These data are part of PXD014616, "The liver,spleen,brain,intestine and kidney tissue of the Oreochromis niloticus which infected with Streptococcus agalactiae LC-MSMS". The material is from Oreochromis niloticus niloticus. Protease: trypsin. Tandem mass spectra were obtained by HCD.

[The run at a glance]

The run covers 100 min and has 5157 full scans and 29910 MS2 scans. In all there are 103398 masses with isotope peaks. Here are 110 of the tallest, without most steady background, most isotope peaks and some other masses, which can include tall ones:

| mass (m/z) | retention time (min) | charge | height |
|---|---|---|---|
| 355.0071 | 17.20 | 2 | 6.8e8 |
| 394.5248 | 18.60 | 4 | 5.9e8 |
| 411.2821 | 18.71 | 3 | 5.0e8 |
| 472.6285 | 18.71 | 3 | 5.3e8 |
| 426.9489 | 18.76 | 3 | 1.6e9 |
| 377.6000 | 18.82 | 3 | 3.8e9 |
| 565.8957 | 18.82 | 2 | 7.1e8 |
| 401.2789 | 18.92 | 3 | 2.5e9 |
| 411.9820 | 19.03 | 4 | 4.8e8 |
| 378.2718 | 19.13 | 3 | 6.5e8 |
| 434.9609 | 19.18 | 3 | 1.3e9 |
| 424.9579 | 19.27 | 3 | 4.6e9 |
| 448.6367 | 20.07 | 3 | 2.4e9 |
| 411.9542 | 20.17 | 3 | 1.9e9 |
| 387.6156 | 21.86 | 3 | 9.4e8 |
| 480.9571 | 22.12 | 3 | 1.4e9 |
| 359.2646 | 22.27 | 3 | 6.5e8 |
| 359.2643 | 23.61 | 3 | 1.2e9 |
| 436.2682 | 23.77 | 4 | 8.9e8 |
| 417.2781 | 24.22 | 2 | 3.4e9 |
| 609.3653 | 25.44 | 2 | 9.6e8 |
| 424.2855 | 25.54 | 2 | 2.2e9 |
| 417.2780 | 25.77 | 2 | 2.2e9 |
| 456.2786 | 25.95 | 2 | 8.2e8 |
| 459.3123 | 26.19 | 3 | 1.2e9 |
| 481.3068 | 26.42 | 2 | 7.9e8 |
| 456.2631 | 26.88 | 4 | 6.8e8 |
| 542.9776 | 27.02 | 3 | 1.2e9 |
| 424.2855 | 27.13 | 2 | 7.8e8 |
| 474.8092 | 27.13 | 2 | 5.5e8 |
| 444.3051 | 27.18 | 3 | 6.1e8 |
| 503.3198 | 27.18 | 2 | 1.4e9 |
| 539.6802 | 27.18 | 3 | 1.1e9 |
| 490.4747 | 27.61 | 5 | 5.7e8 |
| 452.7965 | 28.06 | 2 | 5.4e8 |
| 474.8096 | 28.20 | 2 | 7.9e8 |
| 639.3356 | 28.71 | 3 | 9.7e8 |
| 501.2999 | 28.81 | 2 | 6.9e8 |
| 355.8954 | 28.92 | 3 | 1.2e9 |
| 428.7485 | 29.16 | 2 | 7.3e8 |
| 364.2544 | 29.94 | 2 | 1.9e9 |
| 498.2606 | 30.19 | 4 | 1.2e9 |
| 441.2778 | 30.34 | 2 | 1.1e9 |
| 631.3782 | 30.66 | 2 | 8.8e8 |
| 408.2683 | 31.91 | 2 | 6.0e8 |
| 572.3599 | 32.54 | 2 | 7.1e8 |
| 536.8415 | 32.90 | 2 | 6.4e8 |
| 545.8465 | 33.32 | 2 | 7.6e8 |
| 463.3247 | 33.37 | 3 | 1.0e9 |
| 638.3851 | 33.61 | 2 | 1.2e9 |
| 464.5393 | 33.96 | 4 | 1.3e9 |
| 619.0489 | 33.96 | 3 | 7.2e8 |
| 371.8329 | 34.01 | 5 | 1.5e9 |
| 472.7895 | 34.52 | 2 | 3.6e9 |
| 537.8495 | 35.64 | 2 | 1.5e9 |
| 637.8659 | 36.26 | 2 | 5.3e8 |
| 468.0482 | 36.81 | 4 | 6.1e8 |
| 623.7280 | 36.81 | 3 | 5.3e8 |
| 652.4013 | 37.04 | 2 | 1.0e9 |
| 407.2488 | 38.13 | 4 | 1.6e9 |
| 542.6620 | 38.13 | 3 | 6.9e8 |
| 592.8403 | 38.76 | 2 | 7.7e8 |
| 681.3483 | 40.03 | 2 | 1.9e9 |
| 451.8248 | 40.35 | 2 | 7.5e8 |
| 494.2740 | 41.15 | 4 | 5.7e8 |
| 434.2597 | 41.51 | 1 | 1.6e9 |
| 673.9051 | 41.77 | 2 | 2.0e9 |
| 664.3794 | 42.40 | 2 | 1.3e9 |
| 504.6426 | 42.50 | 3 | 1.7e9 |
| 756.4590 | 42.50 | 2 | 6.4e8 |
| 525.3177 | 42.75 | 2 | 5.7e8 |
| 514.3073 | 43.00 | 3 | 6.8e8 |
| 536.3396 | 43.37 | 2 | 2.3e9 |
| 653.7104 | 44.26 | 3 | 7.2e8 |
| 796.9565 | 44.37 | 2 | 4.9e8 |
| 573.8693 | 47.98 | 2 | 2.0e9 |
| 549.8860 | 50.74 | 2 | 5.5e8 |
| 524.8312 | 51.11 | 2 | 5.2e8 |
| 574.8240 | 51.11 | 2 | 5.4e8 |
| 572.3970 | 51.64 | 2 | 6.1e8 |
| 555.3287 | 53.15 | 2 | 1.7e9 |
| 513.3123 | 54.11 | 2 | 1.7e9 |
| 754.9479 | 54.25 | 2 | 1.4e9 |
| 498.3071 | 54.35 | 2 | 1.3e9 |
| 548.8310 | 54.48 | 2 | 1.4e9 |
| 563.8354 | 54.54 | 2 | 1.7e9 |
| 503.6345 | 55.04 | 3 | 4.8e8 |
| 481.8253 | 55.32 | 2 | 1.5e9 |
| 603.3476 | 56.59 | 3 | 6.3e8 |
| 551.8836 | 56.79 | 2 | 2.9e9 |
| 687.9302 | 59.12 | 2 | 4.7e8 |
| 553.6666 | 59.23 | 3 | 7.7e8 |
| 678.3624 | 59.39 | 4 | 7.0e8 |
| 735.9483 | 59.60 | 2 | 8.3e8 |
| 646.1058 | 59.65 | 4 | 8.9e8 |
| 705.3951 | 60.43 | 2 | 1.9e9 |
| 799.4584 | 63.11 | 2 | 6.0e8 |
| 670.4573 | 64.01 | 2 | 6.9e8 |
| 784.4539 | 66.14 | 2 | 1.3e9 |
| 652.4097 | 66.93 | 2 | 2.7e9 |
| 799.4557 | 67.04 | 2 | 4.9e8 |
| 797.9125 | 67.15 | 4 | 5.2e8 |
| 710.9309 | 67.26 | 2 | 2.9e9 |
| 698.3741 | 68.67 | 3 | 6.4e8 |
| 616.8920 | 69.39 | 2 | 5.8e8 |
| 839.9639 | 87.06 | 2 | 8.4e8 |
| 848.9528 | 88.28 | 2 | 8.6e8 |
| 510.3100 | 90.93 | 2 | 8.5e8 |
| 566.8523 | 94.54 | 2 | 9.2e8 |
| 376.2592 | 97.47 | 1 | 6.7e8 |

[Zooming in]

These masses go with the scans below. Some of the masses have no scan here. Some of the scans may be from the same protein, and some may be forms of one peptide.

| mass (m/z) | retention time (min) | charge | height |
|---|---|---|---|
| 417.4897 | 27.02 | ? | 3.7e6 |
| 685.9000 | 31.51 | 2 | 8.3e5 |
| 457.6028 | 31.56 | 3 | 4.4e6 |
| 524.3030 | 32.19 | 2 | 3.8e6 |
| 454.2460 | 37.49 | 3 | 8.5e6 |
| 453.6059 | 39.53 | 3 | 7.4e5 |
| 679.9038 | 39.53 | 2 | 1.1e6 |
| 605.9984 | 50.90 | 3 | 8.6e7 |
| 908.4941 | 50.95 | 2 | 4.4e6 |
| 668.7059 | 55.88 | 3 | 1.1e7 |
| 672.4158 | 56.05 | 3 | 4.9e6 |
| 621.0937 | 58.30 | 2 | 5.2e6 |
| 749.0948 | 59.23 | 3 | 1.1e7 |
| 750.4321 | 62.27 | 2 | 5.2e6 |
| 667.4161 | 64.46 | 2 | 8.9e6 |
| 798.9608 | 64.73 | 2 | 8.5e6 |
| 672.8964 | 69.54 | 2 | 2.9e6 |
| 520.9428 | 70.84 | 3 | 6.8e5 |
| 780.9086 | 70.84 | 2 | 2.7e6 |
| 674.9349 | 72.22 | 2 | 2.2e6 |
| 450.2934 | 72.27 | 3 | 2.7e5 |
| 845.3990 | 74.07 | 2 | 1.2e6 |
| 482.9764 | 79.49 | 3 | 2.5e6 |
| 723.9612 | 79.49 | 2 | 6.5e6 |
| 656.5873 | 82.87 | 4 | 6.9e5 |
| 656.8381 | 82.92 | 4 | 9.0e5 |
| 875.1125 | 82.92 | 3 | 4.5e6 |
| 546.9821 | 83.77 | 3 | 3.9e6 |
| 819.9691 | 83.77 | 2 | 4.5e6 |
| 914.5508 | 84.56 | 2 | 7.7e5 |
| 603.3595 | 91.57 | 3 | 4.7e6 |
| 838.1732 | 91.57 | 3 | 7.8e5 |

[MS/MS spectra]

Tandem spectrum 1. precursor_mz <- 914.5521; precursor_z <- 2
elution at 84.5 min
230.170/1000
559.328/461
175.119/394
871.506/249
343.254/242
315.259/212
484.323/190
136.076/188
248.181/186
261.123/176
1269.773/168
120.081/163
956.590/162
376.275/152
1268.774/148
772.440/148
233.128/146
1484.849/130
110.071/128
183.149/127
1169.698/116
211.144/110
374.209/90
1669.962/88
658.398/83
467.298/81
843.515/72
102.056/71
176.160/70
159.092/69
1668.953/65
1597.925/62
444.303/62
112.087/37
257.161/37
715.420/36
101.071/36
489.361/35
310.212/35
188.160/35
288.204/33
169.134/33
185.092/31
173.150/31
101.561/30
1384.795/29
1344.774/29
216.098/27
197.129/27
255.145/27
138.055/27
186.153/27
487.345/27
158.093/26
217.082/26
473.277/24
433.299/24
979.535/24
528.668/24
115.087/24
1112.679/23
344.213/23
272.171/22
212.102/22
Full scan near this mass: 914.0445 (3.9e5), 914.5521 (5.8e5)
Rank 1: (tmt)-ITDVGGVPYLVPLVR selected as M+1 [0.99]
Peak identities: y(1) (175.119); y(4) (484.323); y(8) (956.590); y(10) (1112.679); y(11) (1169.698); y(12) (1268.774); y(14) (1484.849); b(1) (343.254); b(2) (444.303); b(3) (559.328); b(4) (658.398); b(5) (715.420); b(6) (772.440); b(7) (871.506); y(1)-NH3 (158.093); y(2)-NH3 (257.161); y(4)-NH3 (467.298); a(1) (315.259); a(7) (843.515); internal VP-CO (169.134); internal PL-CO (183.149); internal VP (197.129); internal PL (211.144); internal TD (217.082); internal PY-CO (233.128); internal PY (261.123); internal LVP (310.212); internal PYL (374.209); internal VPYL (473.277); imm. R-NH3 (112.087); imm. Y (136.076); whole tag (230.170); y(12) iso1 (1269.773)

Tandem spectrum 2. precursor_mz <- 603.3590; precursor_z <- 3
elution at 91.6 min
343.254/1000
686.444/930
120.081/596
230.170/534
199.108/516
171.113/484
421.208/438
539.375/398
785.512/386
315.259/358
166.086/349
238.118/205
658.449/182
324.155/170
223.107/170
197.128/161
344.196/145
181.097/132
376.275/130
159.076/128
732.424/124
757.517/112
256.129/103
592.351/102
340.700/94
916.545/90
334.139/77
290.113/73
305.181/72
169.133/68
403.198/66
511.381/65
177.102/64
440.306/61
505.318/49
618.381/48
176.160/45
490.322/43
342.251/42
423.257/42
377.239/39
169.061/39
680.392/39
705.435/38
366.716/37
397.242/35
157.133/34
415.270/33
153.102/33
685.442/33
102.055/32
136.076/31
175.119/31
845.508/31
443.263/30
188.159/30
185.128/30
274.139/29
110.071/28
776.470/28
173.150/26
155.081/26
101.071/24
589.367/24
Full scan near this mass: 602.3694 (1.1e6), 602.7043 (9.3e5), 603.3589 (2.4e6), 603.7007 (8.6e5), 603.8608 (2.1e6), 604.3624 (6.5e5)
Rank 1: (tmt)-LHEAIVEVVTSLLR [0.45]
Peak identities: y(1) (175.119); y(5) (589.367); y(8) (916.545); b(1) (343.254); b(3)++ (305.181); b(4) (680.392); b(4)++ (340.700); b(5)++ (397.242); a(1) (315.259); imm. E (102.055); imm. H (110.071); whole tag (230.170)

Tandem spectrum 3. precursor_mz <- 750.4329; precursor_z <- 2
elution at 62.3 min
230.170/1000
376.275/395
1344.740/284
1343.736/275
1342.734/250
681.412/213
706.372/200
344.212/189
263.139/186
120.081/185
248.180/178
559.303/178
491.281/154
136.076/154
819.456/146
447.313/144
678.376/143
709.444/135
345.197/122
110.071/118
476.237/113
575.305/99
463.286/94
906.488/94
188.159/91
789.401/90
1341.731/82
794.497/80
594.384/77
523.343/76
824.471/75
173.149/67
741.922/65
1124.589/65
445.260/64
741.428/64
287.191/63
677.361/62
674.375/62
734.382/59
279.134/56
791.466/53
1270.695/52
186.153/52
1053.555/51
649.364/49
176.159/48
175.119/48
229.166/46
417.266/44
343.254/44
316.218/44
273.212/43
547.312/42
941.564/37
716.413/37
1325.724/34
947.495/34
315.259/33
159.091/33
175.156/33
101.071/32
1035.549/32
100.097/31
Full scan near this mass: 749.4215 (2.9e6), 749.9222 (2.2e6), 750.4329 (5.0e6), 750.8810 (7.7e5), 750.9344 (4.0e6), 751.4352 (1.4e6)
Rank 1: (tmt)-GGTNFISFAK(tmt) [0.99]
Peak identities: y(1) (376.275); y(2) (447.313); y(3) (594.384); y(4) (681.412); y(5) (794.497); y(6) (941.564); b(1) (287.191); b(2) (344.212); b(3) (445.260); b(4) (559.303); b(5) (706.372); b(6) (819.456); b(7) (906.488); b(8) (1053.555); b(9) (1124.589); b(8)-H2O (1035.549); a(2) (316.218); a(3) (417.266); a(5) (678.376); precursor-H2O++ (741.428); precursor-NH3++ (741.922); imm. F (120.081); whole tag (230.170)

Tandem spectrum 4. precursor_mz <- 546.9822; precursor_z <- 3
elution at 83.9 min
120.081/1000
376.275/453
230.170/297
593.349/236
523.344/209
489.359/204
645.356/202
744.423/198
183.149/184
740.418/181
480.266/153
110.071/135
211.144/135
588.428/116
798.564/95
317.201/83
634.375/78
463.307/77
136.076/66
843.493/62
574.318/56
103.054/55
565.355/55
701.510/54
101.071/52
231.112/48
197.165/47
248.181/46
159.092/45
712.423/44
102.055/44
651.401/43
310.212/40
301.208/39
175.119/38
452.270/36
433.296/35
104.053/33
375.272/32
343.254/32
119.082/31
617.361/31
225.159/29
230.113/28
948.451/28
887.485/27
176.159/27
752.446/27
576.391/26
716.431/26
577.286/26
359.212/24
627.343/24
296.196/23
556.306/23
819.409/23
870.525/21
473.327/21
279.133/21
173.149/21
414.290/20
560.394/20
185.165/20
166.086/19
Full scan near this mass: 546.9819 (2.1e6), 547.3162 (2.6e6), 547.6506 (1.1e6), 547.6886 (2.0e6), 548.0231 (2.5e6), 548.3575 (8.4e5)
Rank 1: (tmt)-SYLFFTQFK(tmt) [0.98]
Peak identities: y(1) (376.275); y(2) (523.344); y(3) (651.401); y(4) (752.446); b(1) (317.201); b(2) (480.266); b(3) (593.349); b(4) (740.418); b(5) (887.485); y(3)-NH3 (634.375); a(2) (452.270); a(3) (565.355); a(4) (712.423); internal TQ (230.113); imm. Q (101.071); imm. F (120.081); imm. Y (136.076); whole tag (230.170)
Probable co-eluting peptide: (tmt)-AWSAVVPLVIK(tmt), charge 3, m/z 547.69; its peaks: y(2) (489.359); b(3) (574.318); y(3) (588.428); b(4) (645.356); y(4) (701.510); b(5) (744.423); y(5) (798.564); b(6) (843.493)

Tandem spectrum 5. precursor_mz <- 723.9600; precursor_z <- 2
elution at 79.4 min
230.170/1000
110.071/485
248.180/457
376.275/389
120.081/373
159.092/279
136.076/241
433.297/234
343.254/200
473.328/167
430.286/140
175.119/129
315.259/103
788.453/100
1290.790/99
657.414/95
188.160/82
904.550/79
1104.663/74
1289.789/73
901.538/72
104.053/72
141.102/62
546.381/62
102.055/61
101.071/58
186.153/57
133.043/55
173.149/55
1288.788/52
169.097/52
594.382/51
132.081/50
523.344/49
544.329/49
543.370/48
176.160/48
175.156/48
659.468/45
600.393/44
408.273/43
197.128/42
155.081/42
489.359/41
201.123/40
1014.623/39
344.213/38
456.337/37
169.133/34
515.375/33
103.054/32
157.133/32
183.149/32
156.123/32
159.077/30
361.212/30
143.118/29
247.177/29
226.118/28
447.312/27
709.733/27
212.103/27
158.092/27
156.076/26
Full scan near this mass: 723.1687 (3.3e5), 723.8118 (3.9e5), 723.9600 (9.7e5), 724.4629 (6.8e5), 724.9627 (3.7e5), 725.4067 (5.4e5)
Rank 1: (tmt)-LSLGGMLIGK(tmt) [0.99]
Peak identities: y(1) (376.275); y(2) (433.297); y(3) (546.381); y(4) (659.468); y(7) (904.550); y(9) (1104.663); b(1) (343.254); b(2) (430.286); b(3) (543.370); b(4) (600.393); b(5) (657.414); b(6) (788.453); b(7) (901.538); b(8) (1014.623); a(1) (315.259); a(3) (515.375); imm. M (104.053); whole tag (230.170)

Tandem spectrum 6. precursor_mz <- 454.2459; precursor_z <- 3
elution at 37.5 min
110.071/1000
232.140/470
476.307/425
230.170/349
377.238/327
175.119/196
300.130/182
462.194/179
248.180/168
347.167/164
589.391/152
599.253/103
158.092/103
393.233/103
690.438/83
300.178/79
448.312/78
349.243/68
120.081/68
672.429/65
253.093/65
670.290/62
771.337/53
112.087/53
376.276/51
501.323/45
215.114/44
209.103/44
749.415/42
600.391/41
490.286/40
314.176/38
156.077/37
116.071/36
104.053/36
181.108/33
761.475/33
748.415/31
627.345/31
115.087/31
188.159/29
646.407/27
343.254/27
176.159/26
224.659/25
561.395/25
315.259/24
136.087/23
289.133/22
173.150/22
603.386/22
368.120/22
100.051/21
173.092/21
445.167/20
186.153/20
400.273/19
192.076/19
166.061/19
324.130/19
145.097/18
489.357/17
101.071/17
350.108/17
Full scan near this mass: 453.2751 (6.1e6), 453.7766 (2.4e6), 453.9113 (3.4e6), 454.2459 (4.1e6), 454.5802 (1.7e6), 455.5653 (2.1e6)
Rank 1: (tmt)-FVITAHDDGR selected as M+1 [0.99]
Peak identities: y(1) (175.119); y(2) (232.140); y(3) (347.167); y(4) (462.194); y(5) (599.253); y(5)++ (300.130); y(6) (670.290); y(7) (771.337); b(1) (377.238); b(2) (476.307); b(3) (589.391); b(4) (690.438); b(5) (761.475); y(1)-NH3 (158.092); y(2)-NH3 (215.114); y(4)-NH3 (445.167); b(4)-H2O (672.429); a(1) (349.243); a(2) (448.312); a(3) (561.395); internal TA-CO (145.097); internal TA (173.092); internal AH-CO (181.108); internal AH (209.103); internal HD (253.093); internal AHD (324.130); internal HDD (368.120); imm. H (110.071); imm. R-NH3 (112.087); imm. F (120.081); whole tag (230.170)

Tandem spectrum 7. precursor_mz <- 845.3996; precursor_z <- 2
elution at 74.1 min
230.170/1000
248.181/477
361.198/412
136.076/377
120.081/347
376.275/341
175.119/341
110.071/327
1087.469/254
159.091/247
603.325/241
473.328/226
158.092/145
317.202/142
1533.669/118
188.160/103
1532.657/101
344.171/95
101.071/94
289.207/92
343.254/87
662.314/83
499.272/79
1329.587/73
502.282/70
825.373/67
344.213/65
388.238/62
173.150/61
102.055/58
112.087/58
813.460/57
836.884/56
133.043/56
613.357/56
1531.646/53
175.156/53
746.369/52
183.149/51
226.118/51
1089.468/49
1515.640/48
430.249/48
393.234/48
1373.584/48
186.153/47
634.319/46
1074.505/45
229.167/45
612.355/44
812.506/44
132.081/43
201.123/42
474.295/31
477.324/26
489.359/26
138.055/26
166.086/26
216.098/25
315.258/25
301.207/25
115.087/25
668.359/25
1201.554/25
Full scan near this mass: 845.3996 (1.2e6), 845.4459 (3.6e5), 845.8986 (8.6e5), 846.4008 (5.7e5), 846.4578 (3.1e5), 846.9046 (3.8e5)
Rank 1: (tmt)-SANC(cam)YFDIEWR [0.99]
Peak identities: y(1) (175.119); y(2) (361.198); y(4) (603.325); y(10) (1373.584); b(1) (317.202); b(2) (388.238); b(3) (502.282); b(4) (662.314); b(5) (825.373); b(7) (1087.469); b(9) (1329.587); y(1)-NH3 (158.092); y(2)-NH3 (344.171); a(1) (289.207); a(4) (634.319); precursor-NH3++ (836.884); imm. E (102.055); imm. R-NH3 (112.087); imm. F (120.081); imm. C(cam) (133.043); imm. Y (136.076); imm. W (159.091); whole tag (230.170)

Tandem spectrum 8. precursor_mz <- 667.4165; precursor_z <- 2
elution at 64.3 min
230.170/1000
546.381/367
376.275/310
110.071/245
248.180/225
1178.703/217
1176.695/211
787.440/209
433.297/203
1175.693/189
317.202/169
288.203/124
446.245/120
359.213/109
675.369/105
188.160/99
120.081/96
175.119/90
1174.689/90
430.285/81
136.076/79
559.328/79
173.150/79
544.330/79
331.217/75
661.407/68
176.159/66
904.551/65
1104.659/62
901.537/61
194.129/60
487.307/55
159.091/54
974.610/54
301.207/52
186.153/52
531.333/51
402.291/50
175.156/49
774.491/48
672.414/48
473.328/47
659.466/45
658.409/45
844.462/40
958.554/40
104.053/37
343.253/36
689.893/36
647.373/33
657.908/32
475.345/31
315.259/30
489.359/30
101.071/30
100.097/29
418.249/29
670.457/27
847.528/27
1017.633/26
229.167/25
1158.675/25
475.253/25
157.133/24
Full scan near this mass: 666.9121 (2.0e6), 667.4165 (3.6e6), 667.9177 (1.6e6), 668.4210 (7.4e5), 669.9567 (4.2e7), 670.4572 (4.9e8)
Compared with scan 5, this peptide measures about 113.09 Da lighter. Shared peaks include that scan's y(1), y(2), y(3), y(4) and y(7). Shifted by that mass: that scan's b(2) to 317.202 (b(1) here), b(3) to 430.285 (b(2) here), b(4) to 487.307 (b(3) here), b(5) to 544.330 (b(4) here), b(6) to 675.369 (b(5) here).
Rank 1: (tmt)-SLGGMLIGK(tmt) [0.99]
Peak identities: y(1) (376.275); y(2) (433.297); y(3) (546.381); y(4) (659.466); y(6) (847.528); y(7) (904.551); y(8) (1017.633); b(1) (317.202); b(2) (430.285); b(3) (487.307); b(4) (544.330); b(5) (675.369); b(7) (901.537); b(8) (958.554); a(2) (402.291); a(5) (647.373); precursor-H2O++ (658.409); imm. M (104.053); whole tag (230.170)

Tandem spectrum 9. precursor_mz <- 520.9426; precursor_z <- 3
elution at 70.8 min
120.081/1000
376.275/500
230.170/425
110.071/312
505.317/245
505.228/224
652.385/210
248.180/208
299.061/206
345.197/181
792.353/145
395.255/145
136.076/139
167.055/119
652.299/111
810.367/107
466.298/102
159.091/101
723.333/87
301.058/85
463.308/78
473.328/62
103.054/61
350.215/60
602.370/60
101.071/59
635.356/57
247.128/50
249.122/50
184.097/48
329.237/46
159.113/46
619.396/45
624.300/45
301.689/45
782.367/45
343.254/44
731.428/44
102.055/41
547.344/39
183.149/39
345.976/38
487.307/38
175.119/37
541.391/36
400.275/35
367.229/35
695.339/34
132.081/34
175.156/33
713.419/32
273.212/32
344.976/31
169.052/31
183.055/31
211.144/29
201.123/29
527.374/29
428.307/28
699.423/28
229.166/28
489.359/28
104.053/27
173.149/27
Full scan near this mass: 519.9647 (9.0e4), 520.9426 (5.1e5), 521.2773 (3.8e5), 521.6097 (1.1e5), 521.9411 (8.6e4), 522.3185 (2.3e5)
Rank 1: (tmt)-N(deam)C(cam)FASVFEK(tmt) [0.99]
Peak identities: y(1) (376.275); y(2) (505.317); y(3) (652.385); b(1) (345.197); b(2) (505.228); b(3) (652.299); b(4) (723.333); b(5) (810.367); y(2)-H2O (487.307); y(3)-NH3 (635.356); y(4)-H2O++ (367.229); b(5)-H2O (792.353); a(3) (624.300); a(4) (695.339); a(5) (782.367); imm. E (102.055); imm. F (120.081); whole tag (230.170)

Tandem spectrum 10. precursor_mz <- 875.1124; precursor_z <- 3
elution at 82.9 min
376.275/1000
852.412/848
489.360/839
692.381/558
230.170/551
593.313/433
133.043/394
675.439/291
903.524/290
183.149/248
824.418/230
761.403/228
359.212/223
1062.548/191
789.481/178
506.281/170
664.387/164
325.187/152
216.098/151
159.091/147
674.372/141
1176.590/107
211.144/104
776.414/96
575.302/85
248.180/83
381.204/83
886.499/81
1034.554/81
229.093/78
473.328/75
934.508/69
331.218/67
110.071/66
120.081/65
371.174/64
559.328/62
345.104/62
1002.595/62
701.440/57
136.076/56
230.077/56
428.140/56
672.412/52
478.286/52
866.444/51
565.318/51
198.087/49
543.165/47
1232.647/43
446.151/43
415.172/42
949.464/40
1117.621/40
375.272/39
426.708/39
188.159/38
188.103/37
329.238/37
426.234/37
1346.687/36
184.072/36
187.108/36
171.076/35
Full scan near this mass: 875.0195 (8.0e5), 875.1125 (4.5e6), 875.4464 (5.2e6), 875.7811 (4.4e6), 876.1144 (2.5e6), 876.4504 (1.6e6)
Rank 1: (tmt)-EFSVC(cam)PLNTNDDVNNWLK(tmt) [0.99]
Peak identities: y(1) (376.275); y(2) (489.360); y(3) (675.439); y(4) (789.481); y(5) (903.524); y(6) (1002.595); y(7) (1117.621); y(8) (1232.647); y(9) (1346.687); b(1) (359.212); b(2) (506.281); b(3) (593.313); b(4) (692.381); b(5) (852.412); b(6) (949.464); b(7) (1062.548); b(8) (1176.590); y(5)-NH3 (886.499); b(3)-H2O (575.302); b(4)-H2O (674.372); a(1) (331.218); a(2) (478.286); a(3) (565.318); a(4) (664.387); a(5) (824.418); a(7) (1034.554); internal PL-CO (183.149); internal SV (187.108); internal NT-CO (188.103); internal NT-H2O (198.087); internal PL (211.144); internal NT (216.098); internal NN (229.093); internal ND (230.077); internal PLN (325.187); internal NDD (345.104); internal C(cam)PL (371.174); internal NNW (415.172); internal PLNT (426.234); internal TNDD (446.151); imm. F (120.081); imm. C(cam) (133.043); imm. W (159.091); whole tag (230.170)

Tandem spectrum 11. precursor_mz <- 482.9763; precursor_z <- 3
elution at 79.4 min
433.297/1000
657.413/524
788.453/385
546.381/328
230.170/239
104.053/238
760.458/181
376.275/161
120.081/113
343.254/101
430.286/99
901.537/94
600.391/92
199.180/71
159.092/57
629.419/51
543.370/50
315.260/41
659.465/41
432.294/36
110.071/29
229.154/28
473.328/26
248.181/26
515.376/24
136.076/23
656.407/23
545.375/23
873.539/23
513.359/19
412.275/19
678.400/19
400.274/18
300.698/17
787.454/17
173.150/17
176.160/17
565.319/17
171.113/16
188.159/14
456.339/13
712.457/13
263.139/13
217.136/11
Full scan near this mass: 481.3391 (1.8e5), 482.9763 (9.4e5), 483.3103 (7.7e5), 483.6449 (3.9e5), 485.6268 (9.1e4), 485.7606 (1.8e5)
Same neutral mass as scan 5, in a different charge state and at about the same time. The peaks in common include scan 5's b(4), b(5), b(6), b(7), y(1), y(2), y(3) and y(4).
Rank 1: (tmt)-LSLGGMLIGK(tmt) [0.99]
Peak identities: y(1) (376.275); y(2) (433.297); y(3) (546.381); y(4) (659.465); b(1) (343.254); b(2) (430.286); b(3) (543.370); b(4) (600.391); b(5) (657.413); b(6) (788.453); b(7) (901.537); b(2)-H2O (412.275); a(1) (315.260); a(3) (515.376); a(5) (629.419); a(6) (760.458); a(7) (873.539); internal LG (171.113); imm. M (104.053); whole tag (230.170)

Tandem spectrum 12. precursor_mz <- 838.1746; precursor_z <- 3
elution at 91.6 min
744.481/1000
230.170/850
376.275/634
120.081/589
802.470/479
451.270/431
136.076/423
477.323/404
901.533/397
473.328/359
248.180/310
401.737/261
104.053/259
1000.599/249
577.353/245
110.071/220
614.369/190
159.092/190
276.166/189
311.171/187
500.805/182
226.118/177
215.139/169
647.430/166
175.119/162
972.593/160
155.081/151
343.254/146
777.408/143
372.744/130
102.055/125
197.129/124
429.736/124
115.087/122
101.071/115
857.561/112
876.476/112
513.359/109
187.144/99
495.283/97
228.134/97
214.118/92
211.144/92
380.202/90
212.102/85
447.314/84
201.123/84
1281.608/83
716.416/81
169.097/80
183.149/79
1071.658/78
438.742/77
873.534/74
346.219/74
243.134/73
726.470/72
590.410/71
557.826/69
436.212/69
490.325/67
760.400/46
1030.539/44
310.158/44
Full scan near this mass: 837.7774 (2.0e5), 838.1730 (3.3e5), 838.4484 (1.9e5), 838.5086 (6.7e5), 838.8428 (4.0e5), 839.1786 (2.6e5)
Rank 1: (tmt)-IFSPQVVNLTLVDLPGITK(tmt) [0.99]
Peak identities: y(1) (376.275); y(2) (477.323); y(3) (590.410); y(4) (647.430); y(5) (744.481); y(5)++ (372.744); y(6) (857.561); y(7) (972.593); y(8) (1071.658); b(1) (343.254); b(2) (490.325); b(3) (577.353); b(5) (802.470); b(6) (901.533); b(7) (1000.599); y(5)-H2O (726.470); a(6) (873.534); internal PG (155.081); internal LP-CO (183.149); internal LT-CO (187.144); internal LT-H2O (197.129); internal LP (211.144); internal VN (214.118); internal LT (215.139); internal PQ (226.118); internal QV (228.134); imm. Q (101.071); imm. F (120.081); whole tag (230.170)

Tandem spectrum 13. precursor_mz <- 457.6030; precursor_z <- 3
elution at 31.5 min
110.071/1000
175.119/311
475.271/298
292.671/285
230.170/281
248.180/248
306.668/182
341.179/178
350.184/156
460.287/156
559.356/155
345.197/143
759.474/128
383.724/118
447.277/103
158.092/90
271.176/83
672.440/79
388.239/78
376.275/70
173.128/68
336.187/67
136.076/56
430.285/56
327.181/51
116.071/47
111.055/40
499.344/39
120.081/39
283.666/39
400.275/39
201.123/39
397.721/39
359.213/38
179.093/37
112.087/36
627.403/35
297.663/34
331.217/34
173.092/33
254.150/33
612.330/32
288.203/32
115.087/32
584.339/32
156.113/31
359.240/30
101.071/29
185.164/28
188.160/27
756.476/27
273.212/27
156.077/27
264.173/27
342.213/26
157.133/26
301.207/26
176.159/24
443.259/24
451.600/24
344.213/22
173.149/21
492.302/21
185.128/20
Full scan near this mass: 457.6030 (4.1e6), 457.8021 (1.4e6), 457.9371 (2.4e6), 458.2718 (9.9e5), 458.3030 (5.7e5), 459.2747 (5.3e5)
Rank 1: (tmt)-TGSHSLVTALR [0.99]
Peak identities: y(1) (175.119); y(2) (288.203); y(3) (359.240); y(4) (460.287); y(5) (559.356); y(6) (672.440); y(7) (759.474); b(1) (331.217); b(2) (388.239); b(3) (475.271); b(4) (612.330); b(4)++ (306.668); b(5)++ (350.184); y(1)-NH3 (158.092); y(2)-NH3 (271.176); y(3)-NH3 (342.213); y(4)-NH3 (443.259); b(4)-H2O++ (297.663); b(5)-H2O++ (341.179); b(6)-H2O++ (397.721); a(3) (447.277); a(4) (584.339); precursor-H2O+++ (451.600); internal AL-CO (157.133); internal TA (173.092); internal SL-CO (173.128); internal AL (185.128); internal SL (201.123); imm. H (110.071); imm. R-NH3 (112.087); whole tag (230.170)

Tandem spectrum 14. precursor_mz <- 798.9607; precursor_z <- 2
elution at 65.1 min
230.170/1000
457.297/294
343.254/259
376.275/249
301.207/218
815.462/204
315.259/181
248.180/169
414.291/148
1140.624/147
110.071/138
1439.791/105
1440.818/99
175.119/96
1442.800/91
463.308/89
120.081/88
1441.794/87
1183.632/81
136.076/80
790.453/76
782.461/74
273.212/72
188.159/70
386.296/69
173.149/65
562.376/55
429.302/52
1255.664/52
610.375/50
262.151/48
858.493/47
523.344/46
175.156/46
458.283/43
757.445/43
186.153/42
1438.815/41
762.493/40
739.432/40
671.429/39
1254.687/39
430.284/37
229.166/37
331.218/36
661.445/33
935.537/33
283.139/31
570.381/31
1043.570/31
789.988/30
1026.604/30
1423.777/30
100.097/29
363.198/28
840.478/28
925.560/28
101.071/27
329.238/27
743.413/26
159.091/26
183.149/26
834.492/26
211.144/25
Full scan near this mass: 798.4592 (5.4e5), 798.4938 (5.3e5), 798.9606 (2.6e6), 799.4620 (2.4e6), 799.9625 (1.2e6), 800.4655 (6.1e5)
Rank 1: (tmt)-LNPGQTFSFK(tmt) [0.99]
Peak identities: y(1) (376.275); y(2) (523.344); y(3) (610.375); y(4) (757.445); y(5) (858.493); y(7) (1043.570); y(8) (1140.624); b(1) (343.254); b(2) (457.297); b(5) (739.432); b(6) (840.478); a(1) (315.259); a(2) (429.302); precursor-NH3++ (790.453); internal PGQ (283.139); imm. Q (101.071); imm. F (120.081); whole tag (230.170)

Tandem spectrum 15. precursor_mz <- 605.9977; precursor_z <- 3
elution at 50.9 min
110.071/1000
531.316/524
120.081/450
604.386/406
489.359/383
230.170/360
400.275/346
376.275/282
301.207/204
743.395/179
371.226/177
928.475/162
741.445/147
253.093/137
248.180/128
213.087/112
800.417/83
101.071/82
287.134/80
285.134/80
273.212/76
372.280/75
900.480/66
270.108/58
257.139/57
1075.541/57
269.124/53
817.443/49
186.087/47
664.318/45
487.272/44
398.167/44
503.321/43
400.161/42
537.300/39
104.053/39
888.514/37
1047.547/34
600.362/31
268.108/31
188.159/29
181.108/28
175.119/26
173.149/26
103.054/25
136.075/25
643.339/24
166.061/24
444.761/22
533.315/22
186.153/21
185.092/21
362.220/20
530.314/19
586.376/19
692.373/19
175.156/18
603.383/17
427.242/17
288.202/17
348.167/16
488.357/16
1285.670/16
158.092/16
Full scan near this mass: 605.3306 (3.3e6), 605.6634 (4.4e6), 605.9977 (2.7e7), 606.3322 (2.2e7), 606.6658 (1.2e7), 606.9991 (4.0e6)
Rank 1: (tmt)-AVMPDGQFHDLK(tmt) [0.99]
Peak identities: y(1) (376.275); y(2) (489.359); y(3) (604.386); y(4) (741.445); y(4)++ (371.226); y(5) (888.514); y(5)++ (444.761); y(7)++ (537.300); y(9) (1285.670); y(9)++ (643.339); b(1) (301.207); b(2) (400.275); b(3) (531.316); b(5) (743.395); b(6) (800.417); b(7) (928.475); b(8) (1075.541); b(10)++ (664.318); y(3)-H2O (586.376); y(4)-H2O++ (362.220); a(1) (273.212); a(2) (372.280); a(3) (503.321); a(7) (900.480); a(8) (1047.547); internal GQ-CO (158.092); internal PD-CO (185.092); internal GQ (186.087); internal PD (213.087); internal HD (253.093); internal FH-CO (257.139); internal PDG (270.108); internal FH (285.134); internal PDGQ (398.167); internal FHD (400.161); imm. Q (101.071); imm. M (104.053); imm. H (110.071); imm. F (120.081); whole tag (230.170)

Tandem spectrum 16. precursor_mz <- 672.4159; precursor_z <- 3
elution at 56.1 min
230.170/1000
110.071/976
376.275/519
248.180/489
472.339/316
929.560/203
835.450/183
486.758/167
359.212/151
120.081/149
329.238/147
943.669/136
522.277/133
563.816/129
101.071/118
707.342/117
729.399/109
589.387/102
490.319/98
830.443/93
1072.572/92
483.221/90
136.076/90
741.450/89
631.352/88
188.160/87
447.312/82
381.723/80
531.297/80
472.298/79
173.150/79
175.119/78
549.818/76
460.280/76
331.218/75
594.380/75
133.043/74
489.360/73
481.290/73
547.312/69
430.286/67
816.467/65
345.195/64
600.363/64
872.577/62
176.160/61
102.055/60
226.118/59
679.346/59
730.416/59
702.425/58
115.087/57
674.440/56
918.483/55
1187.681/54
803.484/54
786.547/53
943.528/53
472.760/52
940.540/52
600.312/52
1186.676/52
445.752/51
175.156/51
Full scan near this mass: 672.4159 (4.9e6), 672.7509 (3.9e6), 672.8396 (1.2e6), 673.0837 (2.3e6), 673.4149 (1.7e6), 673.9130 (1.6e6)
Rank 1: (tmt)-ELQETLEPLK(tmt)K(tmt) [0.99]
Peak identities: y(1) (376.275); y(4) (943.669); y(4)++ (472.339); b(1) (359.212); b(2) (472.298); b(4) (729.399); b(5) (830.443); b(6) (943.528); b(7) (1072.572); a(1) (331.218); imm. Q (101.071); imm. E (102.055); whole tag (230.170)

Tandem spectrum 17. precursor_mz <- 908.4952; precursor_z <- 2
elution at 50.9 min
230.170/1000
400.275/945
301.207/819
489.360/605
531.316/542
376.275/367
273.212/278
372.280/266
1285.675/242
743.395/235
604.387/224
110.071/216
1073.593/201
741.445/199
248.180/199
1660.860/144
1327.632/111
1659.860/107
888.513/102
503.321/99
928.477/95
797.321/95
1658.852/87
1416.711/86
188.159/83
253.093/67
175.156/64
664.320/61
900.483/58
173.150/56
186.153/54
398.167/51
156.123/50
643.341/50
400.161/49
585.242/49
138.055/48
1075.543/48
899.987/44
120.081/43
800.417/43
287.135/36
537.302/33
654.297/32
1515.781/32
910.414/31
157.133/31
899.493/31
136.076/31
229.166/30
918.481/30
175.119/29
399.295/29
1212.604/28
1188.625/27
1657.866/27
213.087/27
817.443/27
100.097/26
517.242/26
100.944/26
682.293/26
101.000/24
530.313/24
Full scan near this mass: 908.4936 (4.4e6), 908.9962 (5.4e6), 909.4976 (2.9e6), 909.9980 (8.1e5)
The same neutral mass as scan 15, at another charge and at about the same time. The peaks in common include that scan's y(1), y(2), y(3), y(4), y(5), y(7)++, y(9) and y(9)++.
Rank 1: (tmt)-AVMPDGQFHDLK(tmt) [0.99]
Peak identities: y(1) (376.275); y(2) (489.360); y(3) (604.387); y(4) (741.445); y(5) (888.513); y(7) (1073.593); y(7)++ (537.302); y(8) (1188.625); y(9) (1285.675); y(9)++ (643.341); y(10) (1416.711); y(11) (1515.781); b(1) (301.207); b(2) (400.275); b(3) (531.316); b(5) (743.395); b(6) (800.417); b(7) (928.477); b(8) (1075.543); b(9) (1212.604); b(10) (1327.632); b(10)++ (664.320); a(1) (273.212); a(2) (372.280); a(3) (503.321); a(7) (900.483); precursor-H2O++ (899.493); precursor-NH3++ (899.987); internal PD (213.087); internal HD (253.093); internal PDGQ (398.167); internal FHD (400.161); internal PDGQFH (682.293); imm. H (110.071); imm. F (120.081); whole tag (230.170)

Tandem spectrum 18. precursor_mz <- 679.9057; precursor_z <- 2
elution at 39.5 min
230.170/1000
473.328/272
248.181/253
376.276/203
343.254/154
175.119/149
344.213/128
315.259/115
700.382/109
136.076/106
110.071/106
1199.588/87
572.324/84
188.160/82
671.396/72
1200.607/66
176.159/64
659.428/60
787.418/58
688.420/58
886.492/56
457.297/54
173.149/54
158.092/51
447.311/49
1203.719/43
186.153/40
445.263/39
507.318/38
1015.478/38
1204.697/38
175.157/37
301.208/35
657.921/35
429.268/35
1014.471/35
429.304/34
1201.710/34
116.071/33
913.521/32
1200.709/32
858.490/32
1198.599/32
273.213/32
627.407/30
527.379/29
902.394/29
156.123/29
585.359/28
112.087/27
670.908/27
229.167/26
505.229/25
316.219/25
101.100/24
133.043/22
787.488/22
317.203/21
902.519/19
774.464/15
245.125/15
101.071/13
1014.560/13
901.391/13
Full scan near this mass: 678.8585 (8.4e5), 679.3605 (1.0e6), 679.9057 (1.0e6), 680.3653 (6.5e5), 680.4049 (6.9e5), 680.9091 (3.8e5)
Rank 1: (tmt)-NIQDSVPK(tmt) [0.99]
Peak identities: y(1) (376.276); y(2) (473.328); y(4) (659.428); y(5) (774.464); y(6) (902.519); b(1) (344.213); b(2) (457.297); b(3) (585.359); b(4) (700.382); b(5) (787.418); b(6) (886.492); a(1) (316.219); a(2) (429.304); a(6) (858.490); precursor-H2O++ (670.908); precursor-NH3++ (671.396); imm. Q (101.071); whole tag (230.170)

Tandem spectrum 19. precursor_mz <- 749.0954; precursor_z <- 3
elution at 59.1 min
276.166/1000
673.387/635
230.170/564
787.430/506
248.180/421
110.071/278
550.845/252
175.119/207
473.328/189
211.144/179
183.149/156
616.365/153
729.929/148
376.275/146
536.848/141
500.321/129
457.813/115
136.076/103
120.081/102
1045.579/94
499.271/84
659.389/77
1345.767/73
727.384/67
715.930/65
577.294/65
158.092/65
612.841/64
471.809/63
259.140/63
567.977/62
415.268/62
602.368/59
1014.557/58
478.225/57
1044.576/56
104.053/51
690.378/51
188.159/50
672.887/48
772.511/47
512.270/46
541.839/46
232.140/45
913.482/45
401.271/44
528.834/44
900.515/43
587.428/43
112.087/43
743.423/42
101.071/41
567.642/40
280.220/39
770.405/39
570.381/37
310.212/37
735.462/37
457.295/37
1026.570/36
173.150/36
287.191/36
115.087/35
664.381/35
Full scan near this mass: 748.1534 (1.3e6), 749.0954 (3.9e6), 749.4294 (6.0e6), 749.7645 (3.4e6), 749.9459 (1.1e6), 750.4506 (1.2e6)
Rank 1: (tmt)-K(tmt)QGGLGTMNIPLVSDTR [0.99]
Peak identities: y(1) (175.119); y(2) (276.166); y(4) (478.225); y(5) (577.294); y(6) (690.378); y(7) (787.430); y(8) (900.515); y(9) (1014.557); b(1) (587.428); b(3) (772.511); b(4)++ (415.268); b(5)++ (471.809); b(6)++ (500.321); b(7)++ (550.845); b(8)++ (616.365); b(9) (1345.767); b(9)++ (673.387); b(10)++ (729.929); y(1)-NH3 (158.092); y(2)-NH3 (259.140); y(7)-NH3 (770.405); y(9)-NH3++ (499.271); b(7)-H2O++ (541.839); b(9)-H2O++ (664.381); precursor-NH3+++ (743.423); internal IP-CO (183.149); internal IP (211.144); internal PLV (310.212); internal PLVSD (512.270); imm. Q (101.071); imm. M (104.053); imm. R-NH3 (112.087); whole tag (230.170)

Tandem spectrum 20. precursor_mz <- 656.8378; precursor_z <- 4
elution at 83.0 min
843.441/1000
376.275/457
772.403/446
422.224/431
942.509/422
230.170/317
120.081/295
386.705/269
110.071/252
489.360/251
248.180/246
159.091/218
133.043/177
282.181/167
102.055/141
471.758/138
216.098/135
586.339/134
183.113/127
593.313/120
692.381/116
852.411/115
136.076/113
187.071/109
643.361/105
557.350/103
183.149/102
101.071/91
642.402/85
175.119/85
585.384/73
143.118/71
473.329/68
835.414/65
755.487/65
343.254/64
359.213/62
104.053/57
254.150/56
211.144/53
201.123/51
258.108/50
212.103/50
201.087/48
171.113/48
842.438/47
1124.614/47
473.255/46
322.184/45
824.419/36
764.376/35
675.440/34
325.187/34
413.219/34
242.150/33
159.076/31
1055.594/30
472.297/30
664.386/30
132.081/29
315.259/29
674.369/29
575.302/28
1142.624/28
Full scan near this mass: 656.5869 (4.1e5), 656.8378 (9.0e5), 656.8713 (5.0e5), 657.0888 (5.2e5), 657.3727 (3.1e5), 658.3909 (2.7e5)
Rank 1: (tmt)-EFSVC(cam)PLNTNDDVNNWLK(tmt) selected as M+1 [0.85]
Peak identities: y(1) (376.275); y(2) (489.360); y(3) (675.440); b(1) (359.213); b(3) (593.313); b(4) (692.381); b(5) (852.411); b(3)-H2O (575.302); b(4)-H2O (674.369); a(4) (664.386); a(5) (824.419); internal PLN (325.187); imm. E (102.055); imm. F (120.081); imm. C(cam) (133.043); imm. W (159.091); whole tag (230.170)

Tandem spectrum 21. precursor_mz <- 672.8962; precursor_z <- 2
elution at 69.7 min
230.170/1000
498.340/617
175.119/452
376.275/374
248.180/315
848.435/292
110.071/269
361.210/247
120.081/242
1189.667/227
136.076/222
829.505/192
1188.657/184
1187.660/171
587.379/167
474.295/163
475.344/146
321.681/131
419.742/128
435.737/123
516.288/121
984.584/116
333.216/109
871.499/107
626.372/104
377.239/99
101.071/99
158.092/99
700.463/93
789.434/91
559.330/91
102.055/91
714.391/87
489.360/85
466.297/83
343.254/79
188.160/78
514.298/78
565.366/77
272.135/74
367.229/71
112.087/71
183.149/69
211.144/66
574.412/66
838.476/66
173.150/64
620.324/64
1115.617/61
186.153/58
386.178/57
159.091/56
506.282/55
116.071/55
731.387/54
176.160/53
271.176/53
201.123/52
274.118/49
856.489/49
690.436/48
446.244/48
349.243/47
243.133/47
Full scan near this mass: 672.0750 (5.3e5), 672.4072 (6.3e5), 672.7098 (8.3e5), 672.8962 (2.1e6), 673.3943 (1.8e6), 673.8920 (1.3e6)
Rank 1: (tmt)-MILLEINNR [0.99]
Peak identities: y(1) (175.119); y(4) (516.288); y(7) (871.499); y(8) (984.584); b(1) (361.210); b(2) (474.295); b(3) (587.379); b(4) (700.463); b(5) (829.505); y(1)-NH3 (158.092); y(2)-NH3 (272.135); y(3)-NH3 (386.178); a(1) (333.216); imm. E (102.055); imm. R-NH3 (112.087); whole tag (230.170)

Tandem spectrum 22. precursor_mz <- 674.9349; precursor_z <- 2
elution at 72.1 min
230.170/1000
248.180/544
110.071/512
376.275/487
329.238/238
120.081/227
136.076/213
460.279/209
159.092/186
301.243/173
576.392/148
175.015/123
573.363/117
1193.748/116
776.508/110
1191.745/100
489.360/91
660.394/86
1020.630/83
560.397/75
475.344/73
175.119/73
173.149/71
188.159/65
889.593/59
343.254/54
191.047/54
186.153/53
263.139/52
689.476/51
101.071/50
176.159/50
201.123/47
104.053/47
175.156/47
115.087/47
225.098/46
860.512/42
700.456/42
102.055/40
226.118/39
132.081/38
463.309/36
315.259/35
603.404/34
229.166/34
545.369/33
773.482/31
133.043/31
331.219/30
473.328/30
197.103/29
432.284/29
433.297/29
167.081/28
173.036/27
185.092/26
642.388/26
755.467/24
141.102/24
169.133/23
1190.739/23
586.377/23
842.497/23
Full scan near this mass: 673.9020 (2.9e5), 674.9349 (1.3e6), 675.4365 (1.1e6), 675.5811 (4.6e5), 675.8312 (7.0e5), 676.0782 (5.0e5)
Rank 1: (tmt)-VMISISLK(tmt) [0.99]
Peak identities: y(1) (376.275); y(2) (489.360); y(3) (576.392); y(4) (689.476); y(5) (776.508); y(6) (889.593); y(7) (1020.630); b(1) (329.238); b(2) (460.279); b(3) (573.363); b(4) (660.394); b(5) (773.482); b(6) (860.512); b(4)-H2O (642.388); b(5)-H2O (755.467); b(6)-H2O (842.497); a(1) (301.243); a(2) (432.284); a(3) (545.369); imm. M (104.053); whole tag (230.170)

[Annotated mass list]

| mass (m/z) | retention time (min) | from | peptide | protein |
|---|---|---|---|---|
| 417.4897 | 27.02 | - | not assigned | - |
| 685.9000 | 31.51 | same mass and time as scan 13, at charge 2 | (tmt)-TGSHSLVTALR | C11orf54 |
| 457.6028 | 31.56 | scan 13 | (tmt)-TGSHSLVTALR | C11orf54 |
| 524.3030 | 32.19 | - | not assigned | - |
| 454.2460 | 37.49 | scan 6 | (tmt)-FVITAHDDGR selected as M+1 | FSCN1 |
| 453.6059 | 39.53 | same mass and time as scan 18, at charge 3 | (tmt)-NIQDSVPK(tmt) | DNM1L |
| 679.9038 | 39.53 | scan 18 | (tmt)-NIQDSVPK(tmt) | DNM1L |
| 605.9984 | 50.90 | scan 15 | (tmt)-AVMPDGQFHDLK(tmt) | PRDX1 |
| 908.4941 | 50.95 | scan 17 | (tmt)-AVMPDGQFHDLK(tmt) | PRDX1 |
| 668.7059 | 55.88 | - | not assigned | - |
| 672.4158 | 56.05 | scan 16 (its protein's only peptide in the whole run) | (tmt)-ELQETLEPLK(tmt)K(tmt) | Uncharacterized protein (A0A669B0P2) (rests on one peptide) |
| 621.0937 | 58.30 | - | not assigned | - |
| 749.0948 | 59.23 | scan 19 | (tmt)-K(tmt)QGGLGTMNIPLVSDTR | PRDX1 |
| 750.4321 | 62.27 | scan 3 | (tmt)-GGTNFISFAK(tmt) | dnase2 |
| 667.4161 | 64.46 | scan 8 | (tmt)-SLGGMLIGK(tmt) | shbg |
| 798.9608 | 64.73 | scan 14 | (tmt)-LNPGQTFSFK(tmt) | dnase2 |
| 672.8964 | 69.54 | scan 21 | (tmt)-MILLEINNR | ARPC2 |
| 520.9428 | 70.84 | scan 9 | (tmt)-N(deam)C(cam)FASVFEK(tmt) | ARPC2 |
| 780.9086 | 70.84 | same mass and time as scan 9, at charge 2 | (tmt)-N(deam)C(cam)FASVFEK(tmt) | ARPC2 |
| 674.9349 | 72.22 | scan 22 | (tmt)-VMISISLK(tmt) | ARPC2 |
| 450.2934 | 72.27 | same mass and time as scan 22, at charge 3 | (tmt)-VMISISLK(tmt) | ARPC2 |
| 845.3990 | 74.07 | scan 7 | (tmt)-SANC(cam)YFDIEWR | FSCN1 |
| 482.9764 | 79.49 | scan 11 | (tmt)-LSLGGMLIGK(tmt) | shbg |
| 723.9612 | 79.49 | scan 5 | (tmt)-LSLGGMLIGK(tmt) | shbg |
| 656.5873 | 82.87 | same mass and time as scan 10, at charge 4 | (tmt)-EFSVC(cam)PLNTNDDVNNWLK(tmt) | C11orf54 |
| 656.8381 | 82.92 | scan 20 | (tmt)-EFSVC(cam)PLNTNDDVNNWLK(tmt) selected as M+1 | C11orf54 |
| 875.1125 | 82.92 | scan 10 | (tmt)-EFSVC(cam)PLNTNDDVNNWLK(tmt) | C11orf54 |
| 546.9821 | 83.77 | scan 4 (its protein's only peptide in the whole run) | (tmt)-SYLFFTQFK(tmt) | mydgf (rests on one peptide) |
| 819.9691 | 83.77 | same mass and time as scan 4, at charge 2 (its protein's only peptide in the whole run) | (tmt)-SYLFFTQFK(tmt) | mydgf (rests on one peptide) |
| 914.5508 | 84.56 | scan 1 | (tmt)-ITDVGGVPYLVPLVR selected as M+1 | C11orf54 |
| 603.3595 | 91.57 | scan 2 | (tmt)-LHEAIVEVVTSLLR (only a guess) | DNM1L, if the peptide is right |
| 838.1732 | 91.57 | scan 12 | (tmt)-IFSPQVVNLTLVDLPGITK(tmt) | a variant or close relative of DNM1L |

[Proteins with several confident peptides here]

- Scans 1, 10, 13 and 20: 3 peptides of Chromosome 11 open reading frame 54 (C11orf54, I3IZV8). These scans cover residues 63-77, 183-193 and 226-243 of its 319 residues.
- Scans 3 and 14: 2 peptides of Deoxyribonuclease-2-alpha (dnase2, I3JPT0). These scans cover residues 258-267 and 316-325 of its 394 residues.
- Scans 5, 8 and 11: 2 peptides of Sex hormone-binding globulin (shbg, I3JRW2). These scans cover residues 171-180 of its 398 residues.
- Scans 6 and 7: 2 peptides of Fascin (FSCN1, A0A669EKR0). These scans cover residues 186-195 and 425-435 of its 589 residues.
- Scans 9, 21 and 22: 3 peptides of Actin related protein 2/3 complex, subunit 2 (ARPC2, A0A669C0Z2). These scans cover residues 98-106, 152-159 and 216-224 of its 463 residues.
- Scans 12 and 18: 2 peptides of Dynamin-1-like protein (DNM1L, A0A669C761) or of its close relatives. Scan 2 may belong here too.
- Scans 15, 17 and 19: 2 peptides of Peroxiredoxin-1 (PRDX1, I3KQM9). These scans cover residues 19-30 and 93-109 of its 198 residues.